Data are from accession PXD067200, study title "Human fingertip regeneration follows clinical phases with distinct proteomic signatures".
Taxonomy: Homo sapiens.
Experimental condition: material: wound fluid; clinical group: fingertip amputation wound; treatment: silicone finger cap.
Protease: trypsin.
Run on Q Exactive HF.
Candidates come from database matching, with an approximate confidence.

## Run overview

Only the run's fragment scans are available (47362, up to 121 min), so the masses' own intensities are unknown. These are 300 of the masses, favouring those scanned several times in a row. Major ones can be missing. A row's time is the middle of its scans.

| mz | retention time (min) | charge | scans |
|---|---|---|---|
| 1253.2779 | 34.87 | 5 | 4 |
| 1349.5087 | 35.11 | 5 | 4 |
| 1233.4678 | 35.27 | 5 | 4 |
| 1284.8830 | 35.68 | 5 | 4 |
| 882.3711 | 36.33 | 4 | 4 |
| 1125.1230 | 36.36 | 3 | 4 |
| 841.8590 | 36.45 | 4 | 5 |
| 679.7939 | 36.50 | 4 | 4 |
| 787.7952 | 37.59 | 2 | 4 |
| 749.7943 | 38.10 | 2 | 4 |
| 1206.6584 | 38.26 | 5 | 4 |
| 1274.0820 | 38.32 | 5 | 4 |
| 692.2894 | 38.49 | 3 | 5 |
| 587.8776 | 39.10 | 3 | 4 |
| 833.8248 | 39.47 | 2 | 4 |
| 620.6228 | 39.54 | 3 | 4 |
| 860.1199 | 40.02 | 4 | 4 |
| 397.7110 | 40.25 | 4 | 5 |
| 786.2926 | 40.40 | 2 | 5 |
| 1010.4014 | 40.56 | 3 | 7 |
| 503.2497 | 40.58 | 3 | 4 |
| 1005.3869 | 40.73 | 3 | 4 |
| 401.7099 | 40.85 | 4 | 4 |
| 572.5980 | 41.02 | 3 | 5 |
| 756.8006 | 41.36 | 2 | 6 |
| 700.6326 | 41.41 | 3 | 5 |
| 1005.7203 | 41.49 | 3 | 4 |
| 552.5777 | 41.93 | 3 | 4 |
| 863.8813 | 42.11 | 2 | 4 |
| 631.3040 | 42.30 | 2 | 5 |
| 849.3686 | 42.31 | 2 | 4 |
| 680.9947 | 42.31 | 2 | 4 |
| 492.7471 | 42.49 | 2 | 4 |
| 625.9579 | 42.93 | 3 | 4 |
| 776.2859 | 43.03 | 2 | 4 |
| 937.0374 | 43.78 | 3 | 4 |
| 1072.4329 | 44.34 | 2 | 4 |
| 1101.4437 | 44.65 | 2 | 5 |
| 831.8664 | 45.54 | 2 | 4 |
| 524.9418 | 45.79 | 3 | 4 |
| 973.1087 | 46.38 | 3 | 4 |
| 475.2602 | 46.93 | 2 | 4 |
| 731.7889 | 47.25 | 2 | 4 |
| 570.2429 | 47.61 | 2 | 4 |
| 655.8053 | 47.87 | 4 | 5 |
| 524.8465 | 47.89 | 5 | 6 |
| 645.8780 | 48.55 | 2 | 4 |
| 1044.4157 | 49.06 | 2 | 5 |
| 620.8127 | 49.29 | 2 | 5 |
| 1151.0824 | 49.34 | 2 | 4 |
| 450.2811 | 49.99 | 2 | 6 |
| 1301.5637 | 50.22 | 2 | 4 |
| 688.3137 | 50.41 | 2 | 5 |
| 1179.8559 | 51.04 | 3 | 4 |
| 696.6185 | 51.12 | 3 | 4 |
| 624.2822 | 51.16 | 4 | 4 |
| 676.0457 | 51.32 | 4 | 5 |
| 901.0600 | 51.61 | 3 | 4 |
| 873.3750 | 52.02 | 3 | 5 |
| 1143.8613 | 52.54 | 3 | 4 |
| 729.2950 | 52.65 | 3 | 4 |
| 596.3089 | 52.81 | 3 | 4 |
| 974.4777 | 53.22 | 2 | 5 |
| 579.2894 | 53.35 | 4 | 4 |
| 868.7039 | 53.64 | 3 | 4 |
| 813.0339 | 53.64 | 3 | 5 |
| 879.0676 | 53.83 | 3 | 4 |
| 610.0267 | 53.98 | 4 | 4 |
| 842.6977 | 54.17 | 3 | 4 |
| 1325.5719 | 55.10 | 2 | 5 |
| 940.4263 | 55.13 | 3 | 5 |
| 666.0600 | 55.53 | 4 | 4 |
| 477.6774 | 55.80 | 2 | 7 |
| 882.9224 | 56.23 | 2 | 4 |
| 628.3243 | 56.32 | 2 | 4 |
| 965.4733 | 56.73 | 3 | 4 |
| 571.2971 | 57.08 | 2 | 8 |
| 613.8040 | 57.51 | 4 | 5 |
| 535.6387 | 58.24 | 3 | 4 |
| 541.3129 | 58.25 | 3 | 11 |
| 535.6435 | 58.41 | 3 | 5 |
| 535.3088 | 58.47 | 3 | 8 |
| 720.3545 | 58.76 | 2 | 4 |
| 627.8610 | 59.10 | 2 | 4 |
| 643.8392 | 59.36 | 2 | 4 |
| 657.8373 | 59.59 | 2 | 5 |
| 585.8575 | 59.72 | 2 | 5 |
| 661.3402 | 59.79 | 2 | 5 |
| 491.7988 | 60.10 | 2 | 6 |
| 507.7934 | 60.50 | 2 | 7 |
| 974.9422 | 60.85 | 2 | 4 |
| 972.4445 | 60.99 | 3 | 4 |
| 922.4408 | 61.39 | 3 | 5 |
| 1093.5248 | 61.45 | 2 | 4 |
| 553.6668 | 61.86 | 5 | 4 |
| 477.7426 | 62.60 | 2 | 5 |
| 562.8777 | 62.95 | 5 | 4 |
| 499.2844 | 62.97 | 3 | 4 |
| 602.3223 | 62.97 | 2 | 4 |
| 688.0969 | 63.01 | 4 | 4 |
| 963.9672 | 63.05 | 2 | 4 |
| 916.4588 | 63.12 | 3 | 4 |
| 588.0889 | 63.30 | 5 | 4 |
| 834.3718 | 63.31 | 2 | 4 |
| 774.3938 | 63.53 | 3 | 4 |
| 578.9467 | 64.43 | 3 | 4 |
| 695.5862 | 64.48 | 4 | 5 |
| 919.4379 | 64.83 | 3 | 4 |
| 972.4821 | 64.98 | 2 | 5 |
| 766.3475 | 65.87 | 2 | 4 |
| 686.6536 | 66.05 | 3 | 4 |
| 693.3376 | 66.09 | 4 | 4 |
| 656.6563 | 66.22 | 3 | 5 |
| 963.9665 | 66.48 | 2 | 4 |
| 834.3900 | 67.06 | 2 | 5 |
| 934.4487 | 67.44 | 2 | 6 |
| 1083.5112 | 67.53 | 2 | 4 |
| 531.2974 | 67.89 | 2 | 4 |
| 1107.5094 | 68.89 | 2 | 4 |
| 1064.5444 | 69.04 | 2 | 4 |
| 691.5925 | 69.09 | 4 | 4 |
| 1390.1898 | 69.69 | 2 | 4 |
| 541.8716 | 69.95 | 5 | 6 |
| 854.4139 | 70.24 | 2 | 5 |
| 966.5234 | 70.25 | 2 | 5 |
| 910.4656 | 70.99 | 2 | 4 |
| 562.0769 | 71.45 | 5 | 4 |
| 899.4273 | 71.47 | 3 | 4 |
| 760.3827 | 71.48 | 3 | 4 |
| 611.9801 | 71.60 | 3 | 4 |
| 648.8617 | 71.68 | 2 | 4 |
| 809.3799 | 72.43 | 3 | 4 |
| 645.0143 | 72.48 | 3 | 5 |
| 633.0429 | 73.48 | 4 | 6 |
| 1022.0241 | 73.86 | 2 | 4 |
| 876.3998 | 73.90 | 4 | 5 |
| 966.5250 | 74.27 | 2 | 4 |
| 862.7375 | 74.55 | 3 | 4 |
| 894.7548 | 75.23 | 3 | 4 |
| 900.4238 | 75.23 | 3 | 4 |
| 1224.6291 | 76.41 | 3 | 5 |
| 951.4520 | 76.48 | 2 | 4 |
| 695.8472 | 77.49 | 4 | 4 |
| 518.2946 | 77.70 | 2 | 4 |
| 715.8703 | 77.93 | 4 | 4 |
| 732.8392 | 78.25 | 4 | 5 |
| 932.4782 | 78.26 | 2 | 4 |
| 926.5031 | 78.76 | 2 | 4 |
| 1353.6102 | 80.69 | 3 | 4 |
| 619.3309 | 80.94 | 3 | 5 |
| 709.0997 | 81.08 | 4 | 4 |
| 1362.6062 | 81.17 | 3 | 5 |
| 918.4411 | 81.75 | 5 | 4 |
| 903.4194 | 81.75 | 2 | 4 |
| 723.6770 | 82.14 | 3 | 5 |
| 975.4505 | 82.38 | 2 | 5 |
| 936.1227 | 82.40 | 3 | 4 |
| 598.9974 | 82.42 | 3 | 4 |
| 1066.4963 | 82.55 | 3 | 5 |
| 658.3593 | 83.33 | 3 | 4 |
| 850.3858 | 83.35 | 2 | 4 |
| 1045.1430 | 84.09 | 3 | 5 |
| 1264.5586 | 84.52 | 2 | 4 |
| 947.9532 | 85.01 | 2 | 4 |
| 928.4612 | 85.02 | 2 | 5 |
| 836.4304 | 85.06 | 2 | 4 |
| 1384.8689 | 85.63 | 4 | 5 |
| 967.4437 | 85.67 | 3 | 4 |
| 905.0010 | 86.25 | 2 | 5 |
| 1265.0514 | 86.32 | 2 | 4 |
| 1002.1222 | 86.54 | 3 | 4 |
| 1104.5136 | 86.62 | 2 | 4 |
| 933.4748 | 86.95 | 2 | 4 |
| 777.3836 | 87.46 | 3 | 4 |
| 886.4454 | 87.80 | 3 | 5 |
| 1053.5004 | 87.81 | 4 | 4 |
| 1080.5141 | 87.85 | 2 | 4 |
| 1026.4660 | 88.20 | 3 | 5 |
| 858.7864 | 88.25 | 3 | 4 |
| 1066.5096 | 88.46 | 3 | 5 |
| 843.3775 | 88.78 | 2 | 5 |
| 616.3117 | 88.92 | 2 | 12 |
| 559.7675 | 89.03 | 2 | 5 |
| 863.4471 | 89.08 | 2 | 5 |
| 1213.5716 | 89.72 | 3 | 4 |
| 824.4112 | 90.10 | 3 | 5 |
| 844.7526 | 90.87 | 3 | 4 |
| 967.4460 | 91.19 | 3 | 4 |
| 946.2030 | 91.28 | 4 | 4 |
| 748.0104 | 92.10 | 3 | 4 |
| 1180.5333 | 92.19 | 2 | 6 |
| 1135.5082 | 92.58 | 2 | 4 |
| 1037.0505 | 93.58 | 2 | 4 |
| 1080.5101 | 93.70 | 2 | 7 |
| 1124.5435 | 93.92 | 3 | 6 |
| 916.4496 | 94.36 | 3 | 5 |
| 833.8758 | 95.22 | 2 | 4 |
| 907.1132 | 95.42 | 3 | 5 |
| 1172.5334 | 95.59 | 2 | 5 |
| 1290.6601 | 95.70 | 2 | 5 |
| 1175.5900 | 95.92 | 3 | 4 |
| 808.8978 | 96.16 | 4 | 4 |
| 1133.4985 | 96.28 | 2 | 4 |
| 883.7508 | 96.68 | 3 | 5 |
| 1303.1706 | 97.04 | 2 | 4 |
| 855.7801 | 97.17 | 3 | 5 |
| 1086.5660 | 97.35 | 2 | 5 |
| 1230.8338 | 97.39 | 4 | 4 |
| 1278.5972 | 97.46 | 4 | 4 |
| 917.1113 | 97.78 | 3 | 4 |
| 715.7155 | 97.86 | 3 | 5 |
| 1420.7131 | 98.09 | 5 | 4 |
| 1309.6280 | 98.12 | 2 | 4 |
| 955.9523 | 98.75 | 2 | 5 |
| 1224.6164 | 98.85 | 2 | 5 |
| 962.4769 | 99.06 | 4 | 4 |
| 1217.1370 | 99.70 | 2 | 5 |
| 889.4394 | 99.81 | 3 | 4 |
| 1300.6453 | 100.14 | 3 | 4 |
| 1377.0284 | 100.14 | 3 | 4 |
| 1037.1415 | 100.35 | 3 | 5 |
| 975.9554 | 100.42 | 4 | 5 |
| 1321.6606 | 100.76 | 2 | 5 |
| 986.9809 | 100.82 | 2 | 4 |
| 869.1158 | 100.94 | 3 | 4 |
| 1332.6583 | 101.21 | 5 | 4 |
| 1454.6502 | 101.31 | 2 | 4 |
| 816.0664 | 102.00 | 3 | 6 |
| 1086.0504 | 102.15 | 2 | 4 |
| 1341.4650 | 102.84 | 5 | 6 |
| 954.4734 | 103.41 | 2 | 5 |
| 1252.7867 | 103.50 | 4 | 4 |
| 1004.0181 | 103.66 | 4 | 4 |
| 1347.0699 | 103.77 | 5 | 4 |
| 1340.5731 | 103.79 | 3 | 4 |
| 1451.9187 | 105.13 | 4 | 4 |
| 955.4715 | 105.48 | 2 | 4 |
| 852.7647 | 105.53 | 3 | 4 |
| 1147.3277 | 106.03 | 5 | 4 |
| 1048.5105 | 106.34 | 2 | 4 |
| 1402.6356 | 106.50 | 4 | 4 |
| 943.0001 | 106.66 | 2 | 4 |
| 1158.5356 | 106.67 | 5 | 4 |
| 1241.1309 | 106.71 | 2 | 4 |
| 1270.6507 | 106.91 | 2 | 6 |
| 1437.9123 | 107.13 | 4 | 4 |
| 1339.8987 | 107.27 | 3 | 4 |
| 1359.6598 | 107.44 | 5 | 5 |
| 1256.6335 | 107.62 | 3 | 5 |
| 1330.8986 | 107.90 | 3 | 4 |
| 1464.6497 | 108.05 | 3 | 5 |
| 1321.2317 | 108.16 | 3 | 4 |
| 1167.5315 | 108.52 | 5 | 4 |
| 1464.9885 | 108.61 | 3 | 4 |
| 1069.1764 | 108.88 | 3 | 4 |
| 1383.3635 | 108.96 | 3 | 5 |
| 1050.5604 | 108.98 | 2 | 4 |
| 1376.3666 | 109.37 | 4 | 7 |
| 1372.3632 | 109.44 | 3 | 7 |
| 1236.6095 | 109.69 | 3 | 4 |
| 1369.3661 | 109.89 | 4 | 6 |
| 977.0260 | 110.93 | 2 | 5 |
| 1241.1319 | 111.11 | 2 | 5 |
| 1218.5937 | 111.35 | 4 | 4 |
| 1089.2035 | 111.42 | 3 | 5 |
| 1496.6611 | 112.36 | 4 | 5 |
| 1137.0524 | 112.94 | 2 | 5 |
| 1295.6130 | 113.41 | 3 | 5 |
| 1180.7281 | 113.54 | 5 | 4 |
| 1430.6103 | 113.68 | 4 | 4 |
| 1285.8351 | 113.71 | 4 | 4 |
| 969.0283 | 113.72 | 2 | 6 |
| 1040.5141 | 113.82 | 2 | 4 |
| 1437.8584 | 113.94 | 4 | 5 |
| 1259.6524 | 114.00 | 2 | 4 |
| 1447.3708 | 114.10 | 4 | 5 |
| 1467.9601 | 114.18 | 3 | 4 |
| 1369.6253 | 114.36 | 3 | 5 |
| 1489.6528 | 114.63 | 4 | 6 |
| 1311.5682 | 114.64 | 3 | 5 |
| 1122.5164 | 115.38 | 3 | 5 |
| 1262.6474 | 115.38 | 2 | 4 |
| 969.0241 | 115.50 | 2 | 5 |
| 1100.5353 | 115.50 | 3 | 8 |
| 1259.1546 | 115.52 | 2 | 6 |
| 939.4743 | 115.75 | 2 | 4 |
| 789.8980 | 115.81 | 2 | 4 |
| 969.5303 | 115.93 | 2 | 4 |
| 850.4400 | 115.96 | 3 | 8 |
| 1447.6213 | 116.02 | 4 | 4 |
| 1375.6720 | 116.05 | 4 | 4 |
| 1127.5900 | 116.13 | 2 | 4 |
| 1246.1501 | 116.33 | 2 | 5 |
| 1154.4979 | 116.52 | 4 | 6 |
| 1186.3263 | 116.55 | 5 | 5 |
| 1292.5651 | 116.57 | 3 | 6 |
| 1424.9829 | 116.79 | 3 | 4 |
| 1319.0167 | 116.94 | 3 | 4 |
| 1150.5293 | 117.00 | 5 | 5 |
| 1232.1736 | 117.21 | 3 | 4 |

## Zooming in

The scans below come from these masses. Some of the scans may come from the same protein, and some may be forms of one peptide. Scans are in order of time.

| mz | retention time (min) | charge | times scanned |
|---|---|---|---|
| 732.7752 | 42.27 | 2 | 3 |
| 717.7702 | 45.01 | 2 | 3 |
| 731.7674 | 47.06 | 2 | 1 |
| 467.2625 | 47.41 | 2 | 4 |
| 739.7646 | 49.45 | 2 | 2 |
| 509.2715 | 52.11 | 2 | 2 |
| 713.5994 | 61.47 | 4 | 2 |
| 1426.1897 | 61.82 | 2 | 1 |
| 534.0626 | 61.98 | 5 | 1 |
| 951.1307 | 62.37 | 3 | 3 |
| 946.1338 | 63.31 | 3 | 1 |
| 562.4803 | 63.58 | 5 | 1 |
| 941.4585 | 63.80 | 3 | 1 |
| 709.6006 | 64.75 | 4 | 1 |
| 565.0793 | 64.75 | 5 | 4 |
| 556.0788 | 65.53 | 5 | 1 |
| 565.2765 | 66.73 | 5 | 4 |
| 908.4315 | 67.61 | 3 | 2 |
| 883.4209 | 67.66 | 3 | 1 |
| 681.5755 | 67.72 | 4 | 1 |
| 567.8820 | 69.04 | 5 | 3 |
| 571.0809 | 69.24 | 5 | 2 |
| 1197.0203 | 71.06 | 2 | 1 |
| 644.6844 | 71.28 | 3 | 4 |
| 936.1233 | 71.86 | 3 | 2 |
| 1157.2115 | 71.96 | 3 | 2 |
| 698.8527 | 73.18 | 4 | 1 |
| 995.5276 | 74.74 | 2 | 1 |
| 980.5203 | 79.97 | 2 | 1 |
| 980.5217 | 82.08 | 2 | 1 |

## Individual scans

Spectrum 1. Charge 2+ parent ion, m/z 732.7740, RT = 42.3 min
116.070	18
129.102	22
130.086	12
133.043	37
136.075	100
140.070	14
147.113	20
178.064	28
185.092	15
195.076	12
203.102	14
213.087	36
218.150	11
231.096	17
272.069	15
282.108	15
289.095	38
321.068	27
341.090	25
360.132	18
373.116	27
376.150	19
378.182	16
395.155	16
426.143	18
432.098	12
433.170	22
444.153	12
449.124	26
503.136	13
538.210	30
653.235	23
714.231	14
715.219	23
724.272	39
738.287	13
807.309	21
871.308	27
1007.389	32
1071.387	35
ID: ETYGE[Methyl]M[Oxidation]ADC[Carbamidomethyl]C[Carbamidomethyl]AK
Confidence: 0.90
Labelled peaks:
mz,ion
147.11,y1
218.15,y2
378.18,y3
538.21,y4
653.24,y5
724.27,y6
871.31,y7
1071.39,y9
231.10,b2
129.10,y1-H2O
130.09,y1-NH3
807.31,y7-CH4SO
1007.39,y9-CH4SO
213.09,b2-H2O
376.15,b3-H2O
433.17,b4-H2O
203.10,a2
321.07,internal C[Carbamidomethyl]C[Carbamidomethyl]
133.04,imm(C(cam))
136.08,imm(Y)

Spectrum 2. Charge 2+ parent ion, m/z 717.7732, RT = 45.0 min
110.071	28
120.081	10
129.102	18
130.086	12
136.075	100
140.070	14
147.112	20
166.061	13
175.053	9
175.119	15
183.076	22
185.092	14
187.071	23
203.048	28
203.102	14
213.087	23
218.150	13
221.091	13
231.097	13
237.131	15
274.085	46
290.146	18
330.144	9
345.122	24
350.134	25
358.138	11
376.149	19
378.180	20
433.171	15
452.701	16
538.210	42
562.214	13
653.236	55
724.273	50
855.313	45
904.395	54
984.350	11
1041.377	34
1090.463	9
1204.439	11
Against scan 1, this peptide measures about 30.00 Da lighter. The peaks in common include that scan's b2, y1, y2, y3, y4, y5 and y6. Moved by the same mass: scan 1's y9 to 1041.38.
ID: ETYGEMADC[Carbamidomethyl]C[Carbamidomethyl]AK
Confidence: 0.99
Labelled peaks:
mz,ion
147.11,y1
218.15,y2
378.18,y3
538.21,y4
653.24,y5
724.27,y6
855.31,y7
984.35,y8
1041.38,y9
1204.44,y10
231.10,b2
129.10,y1-H2O
130.09,y1-NH3
213.09,b2-H2O
376.15,b3-H2O
433.17,b4-H2O
562.21,b5-H2O
203.10,a2
187.07,internal GE
221.09,internal YG
350.13,internal YGE
136.08,imm(Y)

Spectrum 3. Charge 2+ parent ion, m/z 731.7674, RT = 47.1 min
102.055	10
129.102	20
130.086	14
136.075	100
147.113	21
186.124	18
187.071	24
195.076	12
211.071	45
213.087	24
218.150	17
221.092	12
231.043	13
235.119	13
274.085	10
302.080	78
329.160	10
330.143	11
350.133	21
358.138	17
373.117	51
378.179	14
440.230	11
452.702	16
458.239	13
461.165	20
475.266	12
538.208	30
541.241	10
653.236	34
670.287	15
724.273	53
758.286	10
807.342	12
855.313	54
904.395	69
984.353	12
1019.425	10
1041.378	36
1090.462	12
ID: ET[Formyl]YGEMADC[Carbamidomethyl]C[Carbamidomethyl]AK
Confidence: 0.45
Labelled peaks:
mz,ion
147.11,y1
218.15,y2
378.18,y3
538.21,y4
653.24,y5
724.27,y6
855.31,y7
984.35,y8
1041.38,y9
129.10,y1-H2O
130.09,y1-NH3
461.17,b4-H2O
102.06,a1
187.07,internal GE
221.09,internal YG
350.13,internal T[Formyl]YG
136.08,imm(Y)

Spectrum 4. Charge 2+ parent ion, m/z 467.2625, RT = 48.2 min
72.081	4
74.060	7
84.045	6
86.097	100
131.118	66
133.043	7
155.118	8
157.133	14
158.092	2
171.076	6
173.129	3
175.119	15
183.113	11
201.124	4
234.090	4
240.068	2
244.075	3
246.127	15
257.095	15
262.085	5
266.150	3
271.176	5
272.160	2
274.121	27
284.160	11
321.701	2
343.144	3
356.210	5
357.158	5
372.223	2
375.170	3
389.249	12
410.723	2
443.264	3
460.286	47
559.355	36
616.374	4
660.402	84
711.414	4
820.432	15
ID: LC[Carbamidomethyl]TVATLR
Confidence: 0.99
Labelled peaks:
mz,ion
175.12,y1
389.25,y3
460.29,y4
559.36,y5
660.40,y6
820.43,y7
410.72,y7²⁺
274.12,b2
375.17,b3
158.09,y1-NH3
271.18,y2-NH3
372.22,y3-NH3
443.26,y4-NH3
321.70,y6-H2O²⁺
357.16,b3-H2O
246.13,a2
173.13,internal TV-CO
183.11,internal TV-H2O
201.12,internal TV
234.09,internal C[Carbamidomethyl]T-CO
244.08,internal C[Carbamidomethyl]T-H2O
262.09,internal C[Carbamidomethyl]T
272.16,internal TVA
72.08,imm(V)
74.06,imm(T)
86.10,imm(L/I)
133.04,imm(C(cam))

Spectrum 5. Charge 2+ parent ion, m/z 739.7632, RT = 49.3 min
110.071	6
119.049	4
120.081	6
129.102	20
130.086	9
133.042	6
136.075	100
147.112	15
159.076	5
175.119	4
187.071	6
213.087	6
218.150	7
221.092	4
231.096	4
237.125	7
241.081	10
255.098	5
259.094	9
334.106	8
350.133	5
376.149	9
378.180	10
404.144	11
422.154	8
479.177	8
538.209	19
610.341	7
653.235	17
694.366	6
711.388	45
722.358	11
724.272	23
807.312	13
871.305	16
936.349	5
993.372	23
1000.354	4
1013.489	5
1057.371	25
Against scan 1, this peptide measures about 13.98 Da heavier. Recurring here: that scan's y1, y2, y3, y4, y5, y6 and y7.
ID: [Formyl]-ETYGEM[Oxidation]ADC[Carbamidomethyl]C[Carbamidomethyl]AK
Confidence: 0.50
Other possibilities: ET[Formyl]YGEM[Oxidation]ADC[Carbamidomethyl]C[Carbamidomethyl]AK, 0.35
Same sequence; the site is what is uncertain.
Labelled peaks for the first candidate:
mz,ion
147.11,y1
218.15,y2
378.18,y3
538.21,y4
653.24,y5
724.27,y6
871.31,y7
1000.35,y8
1057.37,y9
259.09,b2
422.15,b3
479.18,b4
129.10,y1-H2O
130.09,y1-NH3
807.31,y7-CH4SO
936.35,y8-CH4SO
993.37,y9-CH4SO
241.08,b2-H2O
404.14,b3-H2O
231.10,a2
159.08,internal GE-CO
187.07,internal GE
221.09,internal YG
334.11,internal GEM[Oxidation]
350.13,internal YGE
133.04,imm(C(cam))
136.08,imm(Y)

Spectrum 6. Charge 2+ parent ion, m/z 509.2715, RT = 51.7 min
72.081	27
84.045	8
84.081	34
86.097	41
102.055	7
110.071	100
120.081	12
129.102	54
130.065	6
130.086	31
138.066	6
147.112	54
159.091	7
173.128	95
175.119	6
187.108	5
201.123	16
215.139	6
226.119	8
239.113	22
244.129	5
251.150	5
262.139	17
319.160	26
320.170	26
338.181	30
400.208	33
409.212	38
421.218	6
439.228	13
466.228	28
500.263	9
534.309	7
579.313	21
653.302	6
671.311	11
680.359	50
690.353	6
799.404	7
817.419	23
ID: SLHTLFGDK
Confidence: 0.99
Labelled peaks:
mz,ion
147.11,y1
262.14,y2
319.16,y3
466.23,y4
579.31,y5
680.36,y6
817.42,y7
409.21,y7²⁺
201.12,b2
338.18,b3
439.23,b4
129.10,y1-H2O
130.09,y1-NH3
244.13,y2-H2O
799.40,y7-H2O
400.21,y7-H2O²⁺
320.17,b3-H2O
421.22,b4-H2O
173.13,a2
500.26,parent-H2O²⁺
215.14,internal TL
239.11,internal HT
251.15,internal LH
84.08,imm(K-NH3)
86.10,imm(L/I)
110.07,imm(H)
120.08,imm(F)

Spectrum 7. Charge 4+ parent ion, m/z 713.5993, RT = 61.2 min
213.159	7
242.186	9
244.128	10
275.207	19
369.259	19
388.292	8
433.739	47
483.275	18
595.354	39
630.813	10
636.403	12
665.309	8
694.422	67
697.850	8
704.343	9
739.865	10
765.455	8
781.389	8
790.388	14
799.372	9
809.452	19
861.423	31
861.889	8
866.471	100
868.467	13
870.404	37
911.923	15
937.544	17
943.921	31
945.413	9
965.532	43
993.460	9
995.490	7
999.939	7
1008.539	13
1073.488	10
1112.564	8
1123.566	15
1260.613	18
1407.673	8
ID: LVRPEVD[Carbamidomethyl]VM[Oxidation]C[Carbamidomethyl]TAFHDNEETFLKK
Confidence: 0.90
Labelled peaks:
mz,ion
275.21,y2
388.29,y3
636.40,y5
765.46,y6
1008.54,y8
1123.57,y9
1260.61,y10
630.81,y10²⁺
1407.67,y11
704.34,y11²⁺
739.87,y12²⁺
790.39,y13²⁺
870.40,y14²⁺
943.92,y15²⁺
993.46,y16²⁺
213.16,b2
369.26,b3
595.35,b5
694.42,b6
866.47,b7
433.74,b7²⁺
965.53,b8
483.28,b8²⁺
1112.56,b9
781.39,y13-H2O²⁺
861.89,y14-NH3²⁺
911.92,y15-CH4SO²⁺
937.54,a8
242.19,internal LK

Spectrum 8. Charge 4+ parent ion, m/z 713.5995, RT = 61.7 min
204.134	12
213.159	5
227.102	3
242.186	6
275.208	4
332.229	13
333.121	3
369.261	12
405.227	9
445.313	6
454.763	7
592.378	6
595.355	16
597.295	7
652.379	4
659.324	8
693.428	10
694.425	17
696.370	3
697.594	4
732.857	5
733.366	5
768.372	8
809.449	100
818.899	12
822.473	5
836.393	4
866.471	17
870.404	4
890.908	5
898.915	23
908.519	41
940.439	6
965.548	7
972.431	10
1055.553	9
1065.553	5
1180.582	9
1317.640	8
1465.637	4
ID: LVRPEVDVM[Oxidation]C[Carbamidomethyl]TAFHDNEETFLK[Carbamidomethyl]K
Confidence: 0.40
Other possibilities: LVRPEVDVM[Oxidation]C[Carbamidomethyl]TAFHDNEETFLKK[Carbamidomethyl], 0.35
Same sequence; the site is what is uncertain.
Labelled peaks for the first candidate:
mz,ion
332.23,y2
445.31,y3
592.38,y4
693.43,y5
822.47,y6
1065.55,y8
1180.58,y9
1317.64,y10
659.32,y10²⁺
732.86,y11²⁺
768.37,y12²⁺
818.90,y13²⁺
898.92,y14²⁺
972.43,y15²⁺
213.16,b2
369.26,b3
595.36,b5
694.43,b6
809.45,b7
405.23,b7²⁺
908.52,b8
454.76,b8²⁺
1055.55,b9
836.39,b14²⁺
940.44,y15-CH4SO²⁺
697.59,parent-CH4SO⁴⁺
227.10,internal PE
333.12,internal C[Carbamidomethyl]TA
733.37,y11²⁺+i

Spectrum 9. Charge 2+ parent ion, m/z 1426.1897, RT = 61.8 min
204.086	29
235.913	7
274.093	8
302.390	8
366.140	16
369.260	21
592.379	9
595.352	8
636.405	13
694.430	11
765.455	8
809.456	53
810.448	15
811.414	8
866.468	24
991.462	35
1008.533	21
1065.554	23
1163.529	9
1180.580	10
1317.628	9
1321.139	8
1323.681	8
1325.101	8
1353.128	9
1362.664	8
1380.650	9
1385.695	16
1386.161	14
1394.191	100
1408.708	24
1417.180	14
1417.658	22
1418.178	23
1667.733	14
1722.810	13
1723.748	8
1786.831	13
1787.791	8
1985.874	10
ID: LVRPEVDVM[Oxidation]C[Carbamidomethyl]TAFHDNE[Carbamidomethyl]ETFLKK
Confidence: 0.20
Other possibilities: LVRPEVDVM[Oxidation]C[Carbamidomethyl]TAFHD[Carbamidomethyl]NEETFLKK, 0.05; LVRPEVDVM[Oxidation]C[Carbamidomethyl]TAFHDNEETFLK[Carbamidomethyl]K, 0.05
Same sequence; the site is what is uncertain.
Labelled peaks for the first candidate:
mz,ion
636.41,y5
765.46,y6
1065.55,y8
1180.58,y9
1317.63,y10
369.26,b3
595.35,b5
694.43,b6
809.46,b7
1786.83,b15
1353.13,b22²⁺
1722.81,b15-CH4SO
1394.19,parent-CH4SO²⁺
1417.18,parent-H2O²⁺
1417.66,parent-NH3²⁺

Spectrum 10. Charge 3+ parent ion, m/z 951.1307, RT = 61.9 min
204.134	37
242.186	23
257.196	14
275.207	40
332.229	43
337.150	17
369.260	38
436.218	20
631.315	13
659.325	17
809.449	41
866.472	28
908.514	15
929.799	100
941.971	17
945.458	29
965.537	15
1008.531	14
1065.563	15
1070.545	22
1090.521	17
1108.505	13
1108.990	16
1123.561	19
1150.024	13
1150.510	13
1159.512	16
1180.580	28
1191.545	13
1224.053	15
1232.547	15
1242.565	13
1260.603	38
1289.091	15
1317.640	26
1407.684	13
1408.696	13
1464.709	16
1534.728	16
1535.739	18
ID: LVRPEVDVM[Oxidation]C[Carbamidomethyl]TAFH[Carbamidomethyl]DNEETFLKK
Confidence: 0.30
Other possibilities: LVRPEVDVM[Oxidation]C[Carbamidomethyl]TAFHD[Carbamidomethyl]NEETFLKK, 0.20; LVRPEVDVM[Oxidation]C[Carbamidomethyl]TAFHDNE[Carbamidomethyl]ETFLKK, 0.10; LVRPEVDVM[Oxidation]C[Carbamidomethyl]TAFHDNEE[Carbamidomethyl]TFLKK, 0.10
Same sequence; the site is what is uncertain.
Labelled peaks for the first candidate:
mz,ion
275.21,y2
1008.53,y8
1123.56,y9
1317.64,y10
659.33,y10²⁺
1464.71,y11
1535.74,y12
369.26,b3
809.45,b7
908.51,b8
1534.73,b13
1232.55,b20²⁺
1289.09,b21²⁺
257.20,y2-H2O
929.80,parent-CH4SO³⁺
945.46,parent-NH3³⁺
242.19,internal LK

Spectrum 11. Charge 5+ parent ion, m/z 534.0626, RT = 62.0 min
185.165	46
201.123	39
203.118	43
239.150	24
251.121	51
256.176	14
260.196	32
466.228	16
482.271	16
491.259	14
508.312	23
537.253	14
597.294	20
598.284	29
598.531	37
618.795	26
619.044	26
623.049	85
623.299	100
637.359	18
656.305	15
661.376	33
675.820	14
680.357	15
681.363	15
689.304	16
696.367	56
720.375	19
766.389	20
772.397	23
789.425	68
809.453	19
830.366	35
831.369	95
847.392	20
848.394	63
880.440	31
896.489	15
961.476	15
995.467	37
ID: LVRPEVDVM[Oxidation]C[Carbamidomethyl]TAFHDNEETFLK
Confidence: 0.90
Labelled peaks:
mz,ion
260.20,y2
508.31,y4
637.36,y5
766.39,y6
880.44,y7
995.47,y8
675.82,y11²⁺
809.45,b7
185.17,a2

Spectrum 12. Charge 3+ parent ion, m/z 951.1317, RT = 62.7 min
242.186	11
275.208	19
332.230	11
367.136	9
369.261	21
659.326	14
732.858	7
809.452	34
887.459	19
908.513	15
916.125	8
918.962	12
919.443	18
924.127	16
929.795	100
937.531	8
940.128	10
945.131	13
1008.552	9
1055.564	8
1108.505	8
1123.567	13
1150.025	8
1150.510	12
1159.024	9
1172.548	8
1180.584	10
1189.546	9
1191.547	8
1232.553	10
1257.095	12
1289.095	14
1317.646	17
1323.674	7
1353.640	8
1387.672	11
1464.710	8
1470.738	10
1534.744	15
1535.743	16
ID: LVRPEVDVM[Oxidation]C[Carbamidomethyl]TAFHD[Carbamidomethyl]NEETFLKK
Confidence: 0.30
Other possibilities: LVRPEVDVM[Oxidation]C[Carbamidomethyl]TAFH[Carbamidomethyl]DNEETFLKK, 0.30; LVRPEVDVM[Oxidation]C[Carbamidomethyl]TAFHDNE[Carbamidomethyl]ETFLKK, 0.05; LVRPEVDVM[Oxidation]C[Carbamidomethyl]TAFHDNEE[Carbamidomethyl]TFLKK, 0.05
Same sequence; the site is what is uncertain.
Labelled peaks for the first candidate:
mz,ion
275.21,y2
1180.58,y9
1317.65,y10
659.33,y10²⁺
1464.71,y11
732.86,y11²⁺
1535.74,y12
369.26,b3
809.45,b7
908.51,b8
1055.56,b9
1387.67,b12
1534.74,b13
1108.51,b18²⁺
1159.02,b19²⁺
1232.55,b20²⁺
1289.10,b21²⁺
1323.67,b12-CH4SO
1470.74,b13-CH4SO
1150.03,b19-H2O²⁺
1150.51,b19-NH3²⁺
929.80,parent-CH4SO³⁺
945.13,parent-H2O³⁺
242.19,internal LK

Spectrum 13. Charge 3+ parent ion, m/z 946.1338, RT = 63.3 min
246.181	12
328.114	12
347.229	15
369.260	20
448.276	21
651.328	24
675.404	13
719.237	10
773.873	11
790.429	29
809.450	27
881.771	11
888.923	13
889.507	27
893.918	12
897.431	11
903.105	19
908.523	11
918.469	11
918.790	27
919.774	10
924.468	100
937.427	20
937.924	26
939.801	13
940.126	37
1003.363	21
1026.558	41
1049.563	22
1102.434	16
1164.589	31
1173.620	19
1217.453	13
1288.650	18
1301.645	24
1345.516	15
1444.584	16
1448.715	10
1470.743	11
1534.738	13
ID: LVRPEVDVM[Oxidation]C[Carbamidomethyl]TAFHDNEETFLK[Acetyl]K
Confidence: 0.25
Other possibilities: LVRPEVDVM[Oxidation]C[Carbamidomethyl]TAFHDNEETFLKK[Acetyl], 0.10
Same sequence; the site is what is uncertain.
Labelled peaks for the first candidate:
mz,ion
369.26,b3
809.45,b7
908.52,b8
1534.74,b13
893.92,b15²⁺
790.43,y6-NH3
1470.74,b13-CH4SO
940.13,parent-H2O³⁺

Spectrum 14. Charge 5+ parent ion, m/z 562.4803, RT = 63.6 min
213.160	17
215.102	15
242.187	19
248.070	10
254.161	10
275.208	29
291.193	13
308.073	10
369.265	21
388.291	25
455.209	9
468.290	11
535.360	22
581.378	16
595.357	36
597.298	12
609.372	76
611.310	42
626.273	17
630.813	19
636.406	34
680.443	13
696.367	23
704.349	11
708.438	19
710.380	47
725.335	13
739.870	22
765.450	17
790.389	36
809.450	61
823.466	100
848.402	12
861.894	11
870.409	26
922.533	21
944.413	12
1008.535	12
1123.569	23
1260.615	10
Against scan 7, the neutral mass is about 43.00 Da lighter. The peaks in common include scan 7's y8, y9, y10, y10²⁺, y11²⁺, y12²⁺, y13²⁺ and y14²⁺. Shifted by that mass: scan 7's b7 to 823.47, b8 to 922.53.
ID: LVRPE[Methyl]VDVM[Oxidation]C[Carbamidomethyl]TAFHDNEETFLKK
Confidence: 0.80
Other possibilities: LVR[Methyl]PEVDVM[Oxidation]C[Carbamidomethyl]TAFHDNEETFLKK, 0.05
Same sequence; the site is what is uncertain.
Labelled peaks for the first candidate:
mz,ion
275.21,y2
388.29,y3
535.36,y4
636.41,y5
765.45,y6
1008.54,y8
1123.57,y9
1260.62,y10
630.81,y10²⁺
704.35,y11²⁺
739.87,y12²⁺
790.39,y13²⁺
870.41,y14²⁺
213.16,b2
369.27,b3
609.37,b5
708.44,b6
823.47,b7
922.53,b8
861.89,y14-NH3²⁺
581.38,a5
680.44,a6
215.10,internal VD
242.19,internal LK
254.16,internal RP
308.07,internal M[Oxidation]C[Carbamidomethyl]

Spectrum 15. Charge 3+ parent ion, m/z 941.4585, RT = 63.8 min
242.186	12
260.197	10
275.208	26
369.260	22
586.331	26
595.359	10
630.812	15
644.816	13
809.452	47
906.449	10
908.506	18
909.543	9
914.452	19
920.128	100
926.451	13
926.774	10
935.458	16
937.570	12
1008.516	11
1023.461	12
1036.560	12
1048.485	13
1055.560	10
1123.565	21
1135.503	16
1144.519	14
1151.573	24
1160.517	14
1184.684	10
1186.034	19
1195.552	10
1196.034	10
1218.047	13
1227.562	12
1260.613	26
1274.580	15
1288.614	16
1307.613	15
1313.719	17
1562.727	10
Compared with scan 7, the neutral mass is about 29.01 Da lighter. Recurring here: that scan's b3, b5, y2, y9, y10 and y10²⁺.
ID: LVRPEVDVM[Oxidation]C[Carbamidomethyl]T[Formyl]AFHDNEETFLKK
Confidence: 0.75
Other possibilities: LVRPEVDVM[Oxidation]C[Carbamidomethyl]TAFHDNEET[Formyl]FLKK, 0.10
Same sequence; the site is what is uncertain.
Labelled peaks for the first candidate:
mz,ion
275.21,y2
1008.52,y8
1123.57,y9
1260.61,y10
630.81,y10²⁺
1227.56,y20²⁺
369.26,b3
595.36,b5
809.45,b7
908.51,b8
1055.56,b9
1562.73,b13
1144.52,b19²⁺
1218.05,b20²⁺
1274.58,b21²⁺
1195.55,y20-CH4SO²⁺
1135.50,b19-H2O²⁺
920.13,parent-CH4SO³⁺
935.46,parent-H2O³⁺
242.19,internal LK

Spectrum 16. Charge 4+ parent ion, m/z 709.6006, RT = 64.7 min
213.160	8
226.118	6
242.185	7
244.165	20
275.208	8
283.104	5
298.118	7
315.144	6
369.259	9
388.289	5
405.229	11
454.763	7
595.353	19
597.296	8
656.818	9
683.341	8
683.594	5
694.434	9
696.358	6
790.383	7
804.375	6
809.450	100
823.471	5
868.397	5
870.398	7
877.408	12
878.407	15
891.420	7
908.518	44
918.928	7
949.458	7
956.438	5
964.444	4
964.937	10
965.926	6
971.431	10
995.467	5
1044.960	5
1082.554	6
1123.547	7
ID: LVRPEVDVM[Carbamidomethyl]C[Carbamidomethyl]TAFHDNEETFLKK
Confidence: 0.45
Other possibilities: LVRPEVDVMC[Carbamidomethyl]TAFH[Carbamidomethyl]DNEETFLKK, 0.30; LVRPEVDVMC[Carbamidomethyl]TAFHDNEE[Carbamidomethyl]TFLKK, 0.05; LVRPEVDVMC[Carbamidomethyl]TAFHD[Carbamidomethyl]NEETFLKK, 0.05
Same sequence; the site is what is uncertain.
Labelled peaks for the first candidate:
mz,ion
275.21,y2
388.29,y3
1123.55,y9
790.38,y13²⁺
870.40,y14²⁺
964.44,y15²⁺
213.16,b2
369.26,b3
595.35,b5
694.43,b6
809.45,b7
405.23,b7²⁺
908.52,b8
454.76,b8²⁺
242.19,internal LK

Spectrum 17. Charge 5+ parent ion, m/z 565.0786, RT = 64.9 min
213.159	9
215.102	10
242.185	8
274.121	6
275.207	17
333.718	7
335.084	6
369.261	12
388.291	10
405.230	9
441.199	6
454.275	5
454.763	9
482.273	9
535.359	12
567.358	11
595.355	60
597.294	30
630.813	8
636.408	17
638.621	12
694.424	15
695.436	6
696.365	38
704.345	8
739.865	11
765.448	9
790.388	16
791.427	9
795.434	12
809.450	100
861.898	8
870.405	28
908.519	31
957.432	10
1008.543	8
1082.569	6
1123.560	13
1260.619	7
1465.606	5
ID: unknown

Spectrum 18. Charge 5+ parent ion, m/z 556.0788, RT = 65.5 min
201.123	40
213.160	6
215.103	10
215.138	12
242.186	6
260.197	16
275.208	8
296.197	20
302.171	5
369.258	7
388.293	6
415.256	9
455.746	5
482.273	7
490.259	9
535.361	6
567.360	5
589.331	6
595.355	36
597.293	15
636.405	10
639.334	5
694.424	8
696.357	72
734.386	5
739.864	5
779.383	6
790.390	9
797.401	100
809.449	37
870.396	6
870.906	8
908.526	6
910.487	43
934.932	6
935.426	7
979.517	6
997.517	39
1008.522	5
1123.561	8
Relative to scan 7, the neutral mass is about 75.01 Da lighter. Recurring here: scan 7's b5, b6, y2, y3, y5, y8, y9 and y12²⁺.
ID: LVRPEVDVM[Oxidation]C[Carbamidomethyl]T[Dehydrated]AFHDNEETFLKK
Confidence: 0.75
Labelled peaks:
mz,ion
275.21,y2
388.29,y3
535.36,y4
636.41,y5
1008.52,y8
1123.56,y9
739.86,y12²⁺
934.93,y15²⁺
213.16,b2
369.26,b3
595.36,b5
694.42,b6
809.45,b7
908.53,b8
567.36,a5
482.27,internal VRPE
935.43,y15²⁺+i

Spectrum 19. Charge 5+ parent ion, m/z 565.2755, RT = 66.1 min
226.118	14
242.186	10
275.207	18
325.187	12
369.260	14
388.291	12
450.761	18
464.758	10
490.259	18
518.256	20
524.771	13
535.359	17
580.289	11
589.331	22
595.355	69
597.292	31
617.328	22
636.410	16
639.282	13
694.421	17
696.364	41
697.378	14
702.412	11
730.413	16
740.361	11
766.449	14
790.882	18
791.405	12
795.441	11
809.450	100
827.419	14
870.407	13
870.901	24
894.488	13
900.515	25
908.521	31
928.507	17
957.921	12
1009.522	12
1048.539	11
ID: no reliable match

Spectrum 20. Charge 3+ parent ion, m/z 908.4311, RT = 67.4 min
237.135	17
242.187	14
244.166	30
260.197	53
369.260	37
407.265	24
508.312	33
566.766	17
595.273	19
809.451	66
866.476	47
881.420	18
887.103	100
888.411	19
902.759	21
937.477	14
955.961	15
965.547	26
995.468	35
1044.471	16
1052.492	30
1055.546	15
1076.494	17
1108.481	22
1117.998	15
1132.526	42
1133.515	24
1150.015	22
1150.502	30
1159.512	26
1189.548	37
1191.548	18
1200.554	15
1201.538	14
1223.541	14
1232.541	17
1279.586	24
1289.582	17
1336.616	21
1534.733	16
ID: no confident match

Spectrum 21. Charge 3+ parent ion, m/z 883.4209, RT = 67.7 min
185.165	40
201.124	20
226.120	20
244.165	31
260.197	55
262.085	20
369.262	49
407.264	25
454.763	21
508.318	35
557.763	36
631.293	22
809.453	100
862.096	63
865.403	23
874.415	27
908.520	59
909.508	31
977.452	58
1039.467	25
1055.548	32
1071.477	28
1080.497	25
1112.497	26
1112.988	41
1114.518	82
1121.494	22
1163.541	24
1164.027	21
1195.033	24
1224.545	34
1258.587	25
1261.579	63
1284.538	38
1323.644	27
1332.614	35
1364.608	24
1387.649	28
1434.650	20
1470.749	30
Relative to scan 11, the neutral mass is about 18.04 Da lighter. Shared peaks include that scan's b7, y2 and y4. Moved by the same mass: that scan's y8 to 977.45.
ID: LVRPEVDVM[Oxidation]C[Carbamidomethyl]TAFHD[Dehydrated]NEETFLK
Confidence: 0.55
Other possibilities: LVRPEVDVM[Oxidation]C[Carbamidomethyl]TAFHDNE[Dehydrated]ETFLK, 0.15; LVRPEVDVM[Oxidation]C[Carbamidomethyl]TAFHDNEE[Dehydrated]TFLK, 0.15
Same sequence; the site is what is uncertain.
Labelled peaks for the first candidate:
mz,ion
260.20,y2
407.26,y3
508.32,y4
977.45,y8
1114.52,y9
557.76,y9²⁺
1261.58,y10
631.29,y10²⁺
1332.61,y11
369.26,b3
809.45,b7
908.52,b8
454.76,b8²⁺
1055.55,b9
1387.65,b12
1121.49,b19²⁺
1195.03,b20²⁺
1470.75,b13-CH4SO
1112.50,b19-H2O²⁺
1112.99,b19-NH3²⁺
185.17,a2
262.09,internal C[Carbamidomethyl]T

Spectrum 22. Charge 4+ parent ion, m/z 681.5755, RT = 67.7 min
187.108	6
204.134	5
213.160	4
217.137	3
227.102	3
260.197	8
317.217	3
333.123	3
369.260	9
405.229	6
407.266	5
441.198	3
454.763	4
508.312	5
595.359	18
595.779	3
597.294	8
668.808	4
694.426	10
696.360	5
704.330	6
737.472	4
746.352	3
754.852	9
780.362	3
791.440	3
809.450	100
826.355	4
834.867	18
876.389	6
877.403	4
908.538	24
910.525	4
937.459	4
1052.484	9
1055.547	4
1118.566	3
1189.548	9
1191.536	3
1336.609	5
ID: LVRPEVDVM[Oxidation]C[Carbamidomethyl]TAFHDNE[Carbamidomethyl]ETFLK
Confidence: 0.35
Other possibilities: LVRPEVDVM[Oxidation]C[Carbamidomethyl]TAFHDNEE[Carbamidomethyl]TFLK, 0.35
Same sequence; the site is what is uncertain.
Labelled peaks for the first candidate:
mz,ion
260.20,y2
407.27,y3
204.13,y3²⁺
508.31,y4
937.46,y7
1052.48,y8
1189.55,y9
1336.61,y10
668.81,y10²⁺
704.33,y11²⁺
754.85,y12²⁺
834.87,y13²⁺
213.16,b2
369.26,b3
595.36,b5
694.43,b6
809.45,b7
405.23,b7²⁺
454.76,b8²⁺
1055.55,b9
826.36,y13-NH3²⁺
791.44,b7-H2O
227.10,internal PE
333.12,internal C[Carbamidomethyl]TA
441.20,internal PEVD

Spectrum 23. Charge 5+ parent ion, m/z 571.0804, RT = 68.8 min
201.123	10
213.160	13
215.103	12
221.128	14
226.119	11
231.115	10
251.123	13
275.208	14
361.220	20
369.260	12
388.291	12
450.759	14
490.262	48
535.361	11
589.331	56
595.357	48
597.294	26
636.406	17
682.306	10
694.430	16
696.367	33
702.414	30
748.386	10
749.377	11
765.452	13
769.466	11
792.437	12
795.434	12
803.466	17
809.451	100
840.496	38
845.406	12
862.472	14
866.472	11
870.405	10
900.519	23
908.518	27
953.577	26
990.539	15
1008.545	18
ID: LVRPEVDVM[Oxidation]C[Carbamidomethyl]TAFH[Carbamidomethyl]DNEETFLKK
Confidence: 0.40
Other possibilities: LVRPEVDVM[Oxidation]C[Carbamidomethyl]TAFHD[Carbamidomethyl]NEETFLKK, 0.25
Same sequence; the site is what is uncertain.
Labelled peaks for the first candidate:
mz,ion
275.21,y2
388.29,y3
535.36,y4
636.41,y5
765.45,y6
1008.55,y8
213.16,b2
369.26,b3
595.36,b5
694.43,b6
809.45,b7
908.52,b8

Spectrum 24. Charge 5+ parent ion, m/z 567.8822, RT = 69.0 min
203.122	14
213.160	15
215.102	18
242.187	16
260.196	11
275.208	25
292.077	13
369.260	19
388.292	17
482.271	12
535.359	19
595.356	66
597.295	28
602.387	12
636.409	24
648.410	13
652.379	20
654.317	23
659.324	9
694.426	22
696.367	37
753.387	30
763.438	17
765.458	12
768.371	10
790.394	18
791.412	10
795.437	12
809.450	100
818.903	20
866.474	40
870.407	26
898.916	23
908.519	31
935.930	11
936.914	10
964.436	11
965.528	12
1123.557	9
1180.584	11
ID: LVRPEVDVMC[Carbamidomethyl]TAFHD[Carbamidomethyl]NEETFLKK
Confidence: 0.25
Other possibilities: LVRPEVDVMC[Carbamidomethyl]TAFHDNE[Carbamidomethyl]ETFLKK, 0.25; LVRPEVDVMC[Carbamidomethyl]TAFH[Carbamidomethyl]DNEETFLKK, 0.20
Same sequence; the site is what is uncertain.
Labelled peaks for the first candidate:
mz,ion
275.21,y2
388.29,y3
535.36,y4
636.41,y5
765.46,y6
1180.58,y9
659.32,y10²⁺
768.37,y12²⁺
818.90,y13²⁺
898.92,y14²⁺
964.44,y15²⁺
213.16,b2
369.26,b3
595.36,b5
694.43,b6
809.45,b7
908.52,b8
215.10,internal VD
242.19,internal LK
292.08,internal MC[Carbamidomethyl]
482.27,internal VRPE

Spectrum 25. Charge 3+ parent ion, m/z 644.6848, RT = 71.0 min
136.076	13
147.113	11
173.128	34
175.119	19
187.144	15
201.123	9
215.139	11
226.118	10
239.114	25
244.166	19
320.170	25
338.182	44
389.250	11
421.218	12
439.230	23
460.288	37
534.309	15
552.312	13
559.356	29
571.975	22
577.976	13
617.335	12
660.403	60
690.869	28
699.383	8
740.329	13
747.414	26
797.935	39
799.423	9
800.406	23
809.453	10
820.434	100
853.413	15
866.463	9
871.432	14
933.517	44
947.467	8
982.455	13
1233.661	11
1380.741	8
Relative to scan 6, the neutral mass is about 914.50 Da heavier. Shared peaks include that scan's b2, b3 and b4. Moved by the same mass, divided by the ion's charge: scan 6's y3 to 1233.66 (y11 here), y4 to 1380.74 (y12 here), y7²⁺ to 866.46 (y15²⁺ here).
ID: SLHTLFGDKLC[Carbamidomethyl]TVATLR
Confidence: 0.99
Labelled peaks:
mz,ion
175.12,y1
389.25,y3
460.29,y4
559.36,y5
660.40,y6
820.43,y7
933.52,y8
1233.66,y11
617.34,y11²⁺
1380.74,y12
690.87,y12²⁺
747.41,y13²⁺
797.94,y14²⁺
866.46,y15²⁺
577.98,y15³⁺
201.12,b2
338.18,b3
439.23,b4
552.31,b5
699.38,b6
871.43,b8
320.17,b3-H2O
421.22,b4-H2O
853.41,b8-H2O
173.13,a2
187.14,internal TL-CO
215.14,internal TL
239.11,internal HT

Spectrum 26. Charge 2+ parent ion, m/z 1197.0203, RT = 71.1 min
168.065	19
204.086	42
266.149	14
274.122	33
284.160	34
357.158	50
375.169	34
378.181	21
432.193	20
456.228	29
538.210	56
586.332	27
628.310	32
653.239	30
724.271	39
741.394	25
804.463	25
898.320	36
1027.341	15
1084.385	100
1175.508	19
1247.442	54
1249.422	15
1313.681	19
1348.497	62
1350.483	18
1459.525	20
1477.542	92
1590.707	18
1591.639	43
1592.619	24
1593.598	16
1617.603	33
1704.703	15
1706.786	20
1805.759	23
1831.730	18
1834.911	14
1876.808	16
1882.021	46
ID: LC[Carbamidomethyl]TVATLRET[Formyl]YGEM[Oxidation]ADC[Carbamidomethyl]C[Carbamidomethyl]AK
Confidence: 0.35
Labelled peaks:
mz,ion
378.18,y3
538.21,y4
653.24,y5
724.27,y6
274.12,b2
375.17,b3
1617.60,y13-NH3
1831.73,y15-NH3
357.16,b3-H2O
456.23,b4-H2O
628.31,b6-H2O
741.39,b7-H2O
432.19,internal C[Carbamidomethyl]TVA

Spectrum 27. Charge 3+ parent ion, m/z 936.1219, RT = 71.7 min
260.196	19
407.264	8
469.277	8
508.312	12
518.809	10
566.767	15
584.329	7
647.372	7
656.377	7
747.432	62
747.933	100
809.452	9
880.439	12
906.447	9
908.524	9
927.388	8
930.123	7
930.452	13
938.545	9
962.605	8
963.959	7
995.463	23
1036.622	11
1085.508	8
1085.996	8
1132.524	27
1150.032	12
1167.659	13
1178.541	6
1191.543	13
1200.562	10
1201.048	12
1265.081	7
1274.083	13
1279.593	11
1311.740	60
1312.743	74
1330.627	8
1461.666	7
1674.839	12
Compared with scan 11, the neutral mass is about 140.07 Da heavier. Recurring here: scan 11's y2, y4, y7 and y8.
ID: RLVRPEVDVMC[Carbamidomethyl]TAFHDNEETFLK
Confidence: 0.90
Labelled peaks:
mz,ion
260.20,y2
407.26,y3
508.31,y4
880.44,y7
995.46,y8
1132.52,y9
566.77,y9²⁺
1279.59,y10
1674.84,b14
906.45,b15²⁺
963.96,b16²⁺
1085.51,b18²⁺
1150.03,b19²⁺
1200.56,b20²⁺
1274.08,b21²⁺
1330.63,b22²⁺
1191.54,b20-H2O²⁺
1265.08,b21-H2O²⁺
930.12,parent-H2O³⁺
930.45,parent-NH3³⁺

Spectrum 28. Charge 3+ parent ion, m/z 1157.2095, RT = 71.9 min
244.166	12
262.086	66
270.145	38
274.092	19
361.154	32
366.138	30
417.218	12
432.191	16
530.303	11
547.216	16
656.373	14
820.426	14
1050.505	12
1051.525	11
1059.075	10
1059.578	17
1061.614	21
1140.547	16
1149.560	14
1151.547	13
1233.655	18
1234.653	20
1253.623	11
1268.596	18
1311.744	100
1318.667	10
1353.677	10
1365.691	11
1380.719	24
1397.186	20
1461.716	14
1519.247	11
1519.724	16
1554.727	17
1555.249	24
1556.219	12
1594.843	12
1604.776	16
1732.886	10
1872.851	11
ID: TC[Carbamidomethyl]VADESAENC[Carbamidomethyl]DK[Carboxymethyl]SLHTLFGDKLC[Carbamidomethyl]TVATLR
Confidence: 0.35
Labelled peaks:
mz,ion
820.43,y7
1061.61,y9
1233.66,y11
1380.72,y12
1594.84,y14
1059.58,y18²⁺
1318.67,y22²⁺
1519.72,y26²⁺
1555.25,y27²⁺
1604.78,y28²⁺
262.09,b2
361.15,b3
432.19,b4
547.22,b5
1151.55,parent-NH3³⁺
1234.65,y11+i

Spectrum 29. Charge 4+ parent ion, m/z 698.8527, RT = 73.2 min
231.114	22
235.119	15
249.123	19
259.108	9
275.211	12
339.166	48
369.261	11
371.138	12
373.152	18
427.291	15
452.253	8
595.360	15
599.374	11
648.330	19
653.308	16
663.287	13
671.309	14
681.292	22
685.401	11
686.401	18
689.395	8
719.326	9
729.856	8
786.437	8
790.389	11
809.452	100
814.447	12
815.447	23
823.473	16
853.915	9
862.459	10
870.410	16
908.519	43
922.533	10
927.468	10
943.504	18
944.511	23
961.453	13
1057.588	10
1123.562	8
ID: unknown

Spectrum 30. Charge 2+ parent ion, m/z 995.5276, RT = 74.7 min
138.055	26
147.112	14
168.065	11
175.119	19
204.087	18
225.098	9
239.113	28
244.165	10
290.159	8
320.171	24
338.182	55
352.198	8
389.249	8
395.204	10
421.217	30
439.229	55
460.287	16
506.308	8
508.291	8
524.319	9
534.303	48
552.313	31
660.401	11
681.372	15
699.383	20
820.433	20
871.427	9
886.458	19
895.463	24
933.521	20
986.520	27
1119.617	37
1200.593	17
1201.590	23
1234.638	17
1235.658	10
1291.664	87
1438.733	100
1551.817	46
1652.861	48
Compared with scan 25, this peptide measures about 58.01 Da heavier. Shared peaks include that scan's b6, b8, y1, y3, y4, y6, y7 and y8. Shifted by that mass, divided by the ion's charge: that scan's y11 to 1291.66, y12 to 1438.73, y15²⁺ to 895.46.
ID: SLHTLFGDK[Carboxymethyl]LC[Carbamidomethyl]TVATLR
Confidence: 0.75
Labelled peaks:
mz,ion
175.12,y1
389.25,y3
460.29,y4
660.40,y6
820.43,y7
933.52,y8
1119.62,y9
1234.64,y10
1291.66,y11
1438.73,y12
1551.82,y13
1652.86,y14
895.46,y15²⁺
338.18,b3
439.23,b4
552.31,b5
699.38,b6
871.43,b8
886.46,y15-H2O²⁺
320.17,b3-H2O
421.22,b4-H2O
534.30,b5-H2O
681.37,b6-H2O
524.32,a5
986.52,parent-H2O²⁺
239.11,internal HT
352.20,internal LHT

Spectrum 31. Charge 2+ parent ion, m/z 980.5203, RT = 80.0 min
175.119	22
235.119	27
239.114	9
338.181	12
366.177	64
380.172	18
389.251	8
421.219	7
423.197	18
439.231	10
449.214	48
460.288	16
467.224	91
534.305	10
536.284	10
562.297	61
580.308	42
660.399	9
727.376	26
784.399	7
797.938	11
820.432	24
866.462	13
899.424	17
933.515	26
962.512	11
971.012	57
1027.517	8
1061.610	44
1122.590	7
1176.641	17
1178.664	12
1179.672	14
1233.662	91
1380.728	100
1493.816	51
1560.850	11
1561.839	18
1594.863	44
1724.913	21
Against scan 25, the neutral mass is about 27.99 Da heavier. The peaks in common include that scan's y4, y6, y7, y8, y11, y12, y14²⁺ and y15²⁺. Moved by the same mass: scan 25's b3 to 366.18, b4 to 467.22, b5 to 580.31, b6 to 727.38, b8 to 899.42.
ID: [Formyl]-SLHTLFGDKLC[Carbamidomethyl]TVATLR
Confidence: 0.80
Other possibilities: S[Formyl]LHTLFGDKLC[Carbamidomethyl]TVATLR, 0.10
Same sequence; the site is what is uncertain.
Labelled peaks for the first candidate:
mz,ion
175.12,y1
389.25,y3
460.29,y4
660.40,y6
820.43,y7
933.52,y8
1061.61,y9
1176.64,y10
1233.66,y11
1380.73,y12
1493.82,y13
1594.86,y14
797.94,y14²⁺
866.46,y15²⁺
366.18,b3
467.22,b4
580.31,b5
727.38,b6
784.40,b7
899.42,b8
1027.52,b9
449.21,b4-H2O
562.30,b5-H2O
1122.59,b10-H2O
338.18,a3
439.23,a4
239.11,internal HT

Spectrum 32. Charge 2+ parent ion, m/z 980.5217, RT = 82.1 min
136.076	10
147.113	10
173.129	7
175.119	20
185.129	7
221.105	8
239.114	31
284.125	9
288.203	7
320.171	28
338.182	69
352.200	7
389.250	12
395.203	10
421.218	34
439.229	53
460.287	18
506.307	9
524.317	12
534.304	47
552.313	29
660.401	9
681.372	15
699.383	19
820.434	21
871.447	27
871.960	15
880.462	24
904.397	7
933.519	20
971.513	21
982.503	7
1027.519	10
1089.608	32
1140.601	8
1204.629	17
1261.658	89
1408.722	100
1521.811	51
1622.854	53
Compared with scan 25, the neutral mass is about 28.00 Da heavier. The peaks in common include that scan's b5, b6, y1, y3, y4, y6, y7 and y8. Moved by the same mass, divided by the ion's charge: scan 25's y11 to 1261.66, y12 to 1408.72, y15²⁺ to 880.46.
ID: SLHTLFGDK[Formyl]LC[Carbamidomethyl]TVATLR
Confidence: 0.90
Labelled peaks:
mz,ion
175.12,y1
288.20,y2
389.25,y3
460.29,y4
660.40,y6
820.43,y7
933.52,y8
1089.61,y9
1204.63,y10
1261.66,y11
1408.72,y12
1521.81,y13
1622.85,y14
880.46,y15²⁺
338.18,b3
439.23,b4
552.31,b5
699.38,b6
1027.52,b9
1140.60,b10
320.17,b3-H2O
421.22,b4-H2O
534.30,b5-H2O
681.37,b6-H2O
173.13,a2
524.32,a5
971.51,parent-H2O²⁺
221.11,internal HT-H2O
239.11,internal HT
352.20,internal LHT

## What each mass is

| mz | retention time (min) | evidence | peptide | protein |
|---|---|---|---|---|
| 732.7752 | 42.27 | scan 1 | ETYGE[Methyl]M[Oxidation]ADC[Carbamidomethyl]C[Carbamidomethyl]AK | ALB |
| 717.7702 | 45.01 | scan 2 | ETYGEMADC[Carbamidomethyl]C[Carbamidomethyl]AK | ALB |
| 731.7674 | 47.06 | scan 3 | ET[Formyl]YGEMADC[Carbamidomethyl]C[Carbamidomethyl]AK (only a guess) | ALB, if the peptide is right |
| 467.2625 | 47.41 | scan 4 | LC[Carbamidomethyl]TVATLR | ALB |
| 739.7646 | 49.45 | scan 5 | [Formyl]-ETYGEM[Oxidation]ADC[Carbamidomethyl]C[Carbamidomethyl]AK (site uncertain) | ALB |
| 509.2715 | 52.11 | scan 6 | SLHTLFGDK | ALB |
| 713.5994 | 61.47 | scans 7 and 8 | LVRPEVD[Carbamidomethyl]VM[Oxidation]C[Carbamidomethyl]TAFHDNEETFLKK | ALB |
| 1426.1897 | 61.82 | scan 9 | LVRPEVDVM[Oxidation]C[Carbamidomethyl]TAFHDNE[Carbamidomethyl]ETFLKK (only a guess) | ALB, if the peptide is right |
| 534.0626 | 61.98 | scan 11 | LVRPEVDVM[Oxidation]C[Carbamidomethyl]TAFHDNEETFLK | ALB |
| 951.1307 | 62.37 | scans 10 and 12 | LVRPEVDVM[Oxidation]C[Carbamidomethyl]TAFH[Carbamidomethyl]DNEETFLKK (only a guess) | ALB, if the peptide is right |
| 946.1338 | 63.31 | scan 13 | LVRPEVDVM[Oxidation]C[Carbamidomethyl]TAFHDNEETFLK[Acetyl]K (only a guess) | ALB, if the peptide is right |
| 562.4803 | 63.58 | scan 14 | LVRPE[Methyl]VDVM[Oxidation]C[Carbamidomethyl]TAFHDNEETFLKK (site uncertain) | ALB |
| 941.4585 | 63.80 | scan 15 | LVRPEVDVM[Oxidation]C[Carbamidomethyl]T[Formyl]AFHDNEETFLKK (site uncertain) | ALB |
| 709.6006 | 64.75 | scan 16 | LVRPEVDVM[Carbamidomethyl]C[Carbamidomethyl]TAFHDNEETFLKK (site uncertain) | ALB |
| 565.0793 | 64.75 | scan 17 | no label | - |
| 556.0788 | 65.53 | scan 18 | LVRPEVDVM[Oxidation]C[Carbamidomethyl]T[Dehydrated]AFHDNEETFLKK (uncertain) | ALB, if the peptide is right |
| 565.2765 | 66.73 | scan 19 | no label | - |
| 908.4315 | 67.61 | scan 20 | no label | - |
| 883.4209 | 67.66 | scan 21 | LVRPEVDVM[Oxidation]C[Carbamidomethyl]TAFHD[Dehydrated]NEETFLK (site uncertain) | ALB |
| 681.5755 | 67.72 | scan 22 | LVRPEVDVM[Oxidation]C[Carbamidomethyl]TAFHDNE[Carbamidomethyl]ETFLK (only a guess) | ALB, if the peptide is right |
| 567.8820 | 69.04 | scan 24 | LVRPEVDVMC[Carbamidomethyl]TAFHD[Carbamidomethyl]NEETFLKK (only a guess) | ALB, if the peptide is right |
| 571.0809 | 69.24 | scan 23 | LVRPEVDVM[Oxidation]C[Carbamidomethyl]TAFH[Carbamidomethyl]DNEETFLKK (only a guess) | ALB, if the peptide is right |
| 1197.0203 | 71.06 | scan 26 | LC[Carbamidomethyl]TVATLRET[Formyl]YGEM[Oxidation]ADC[Carbamidomethyl]C[Carbamidomethyl]AK (only a guess) | ALB, if the peptide is right |
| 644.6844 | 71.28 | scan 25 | SLHTLFGDKLC[Carbamidomethyl]TVATLR | ALB |
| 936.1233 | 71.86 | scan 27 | RLVRPEVDVMC[Carbamidomethyl]TAFHDNEETFLK | ALB |
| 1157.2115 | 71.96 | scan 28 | TC[Carbamidomethyl]VADESAENC[Carbamidomethyl]DK[Carboxymethyl]SLHTLFGDKLC[Carbamidomethyl]TVATLR (only a guess) | ALB, if the peptide is right |
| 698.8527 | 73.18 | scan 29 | no label | - |
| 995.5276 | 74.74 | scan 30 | SLHTLFGDK[Carboxymethyl]LC[Carbamidomethyl]TVATLR (uncertain) | ALB, if the peptide is right |
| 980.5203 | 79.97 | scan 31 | [Formyl]-SLHTLFGDKLC[Carbamidomethyl]TVATLR (site uncertain) | ALB |
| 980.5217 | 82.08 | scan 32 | SLHTLFGDK[Formyl]LC[Carbamidomethyl]TVATLR | ALB |

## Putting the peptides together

- Scans 1, 2, 4, 5, 6, 7, 11, 14, 15, 16, 21, 25, 27, 31 and 32: 7 peptides of Albumin (ALB, P02768). These scans cover residues 89-117 and 138-161 of its 609 residues. Scans 3, 8, 9, 10, 12, 13, 18, 22, 23, 24, 26, 28 and 30 may belong here too.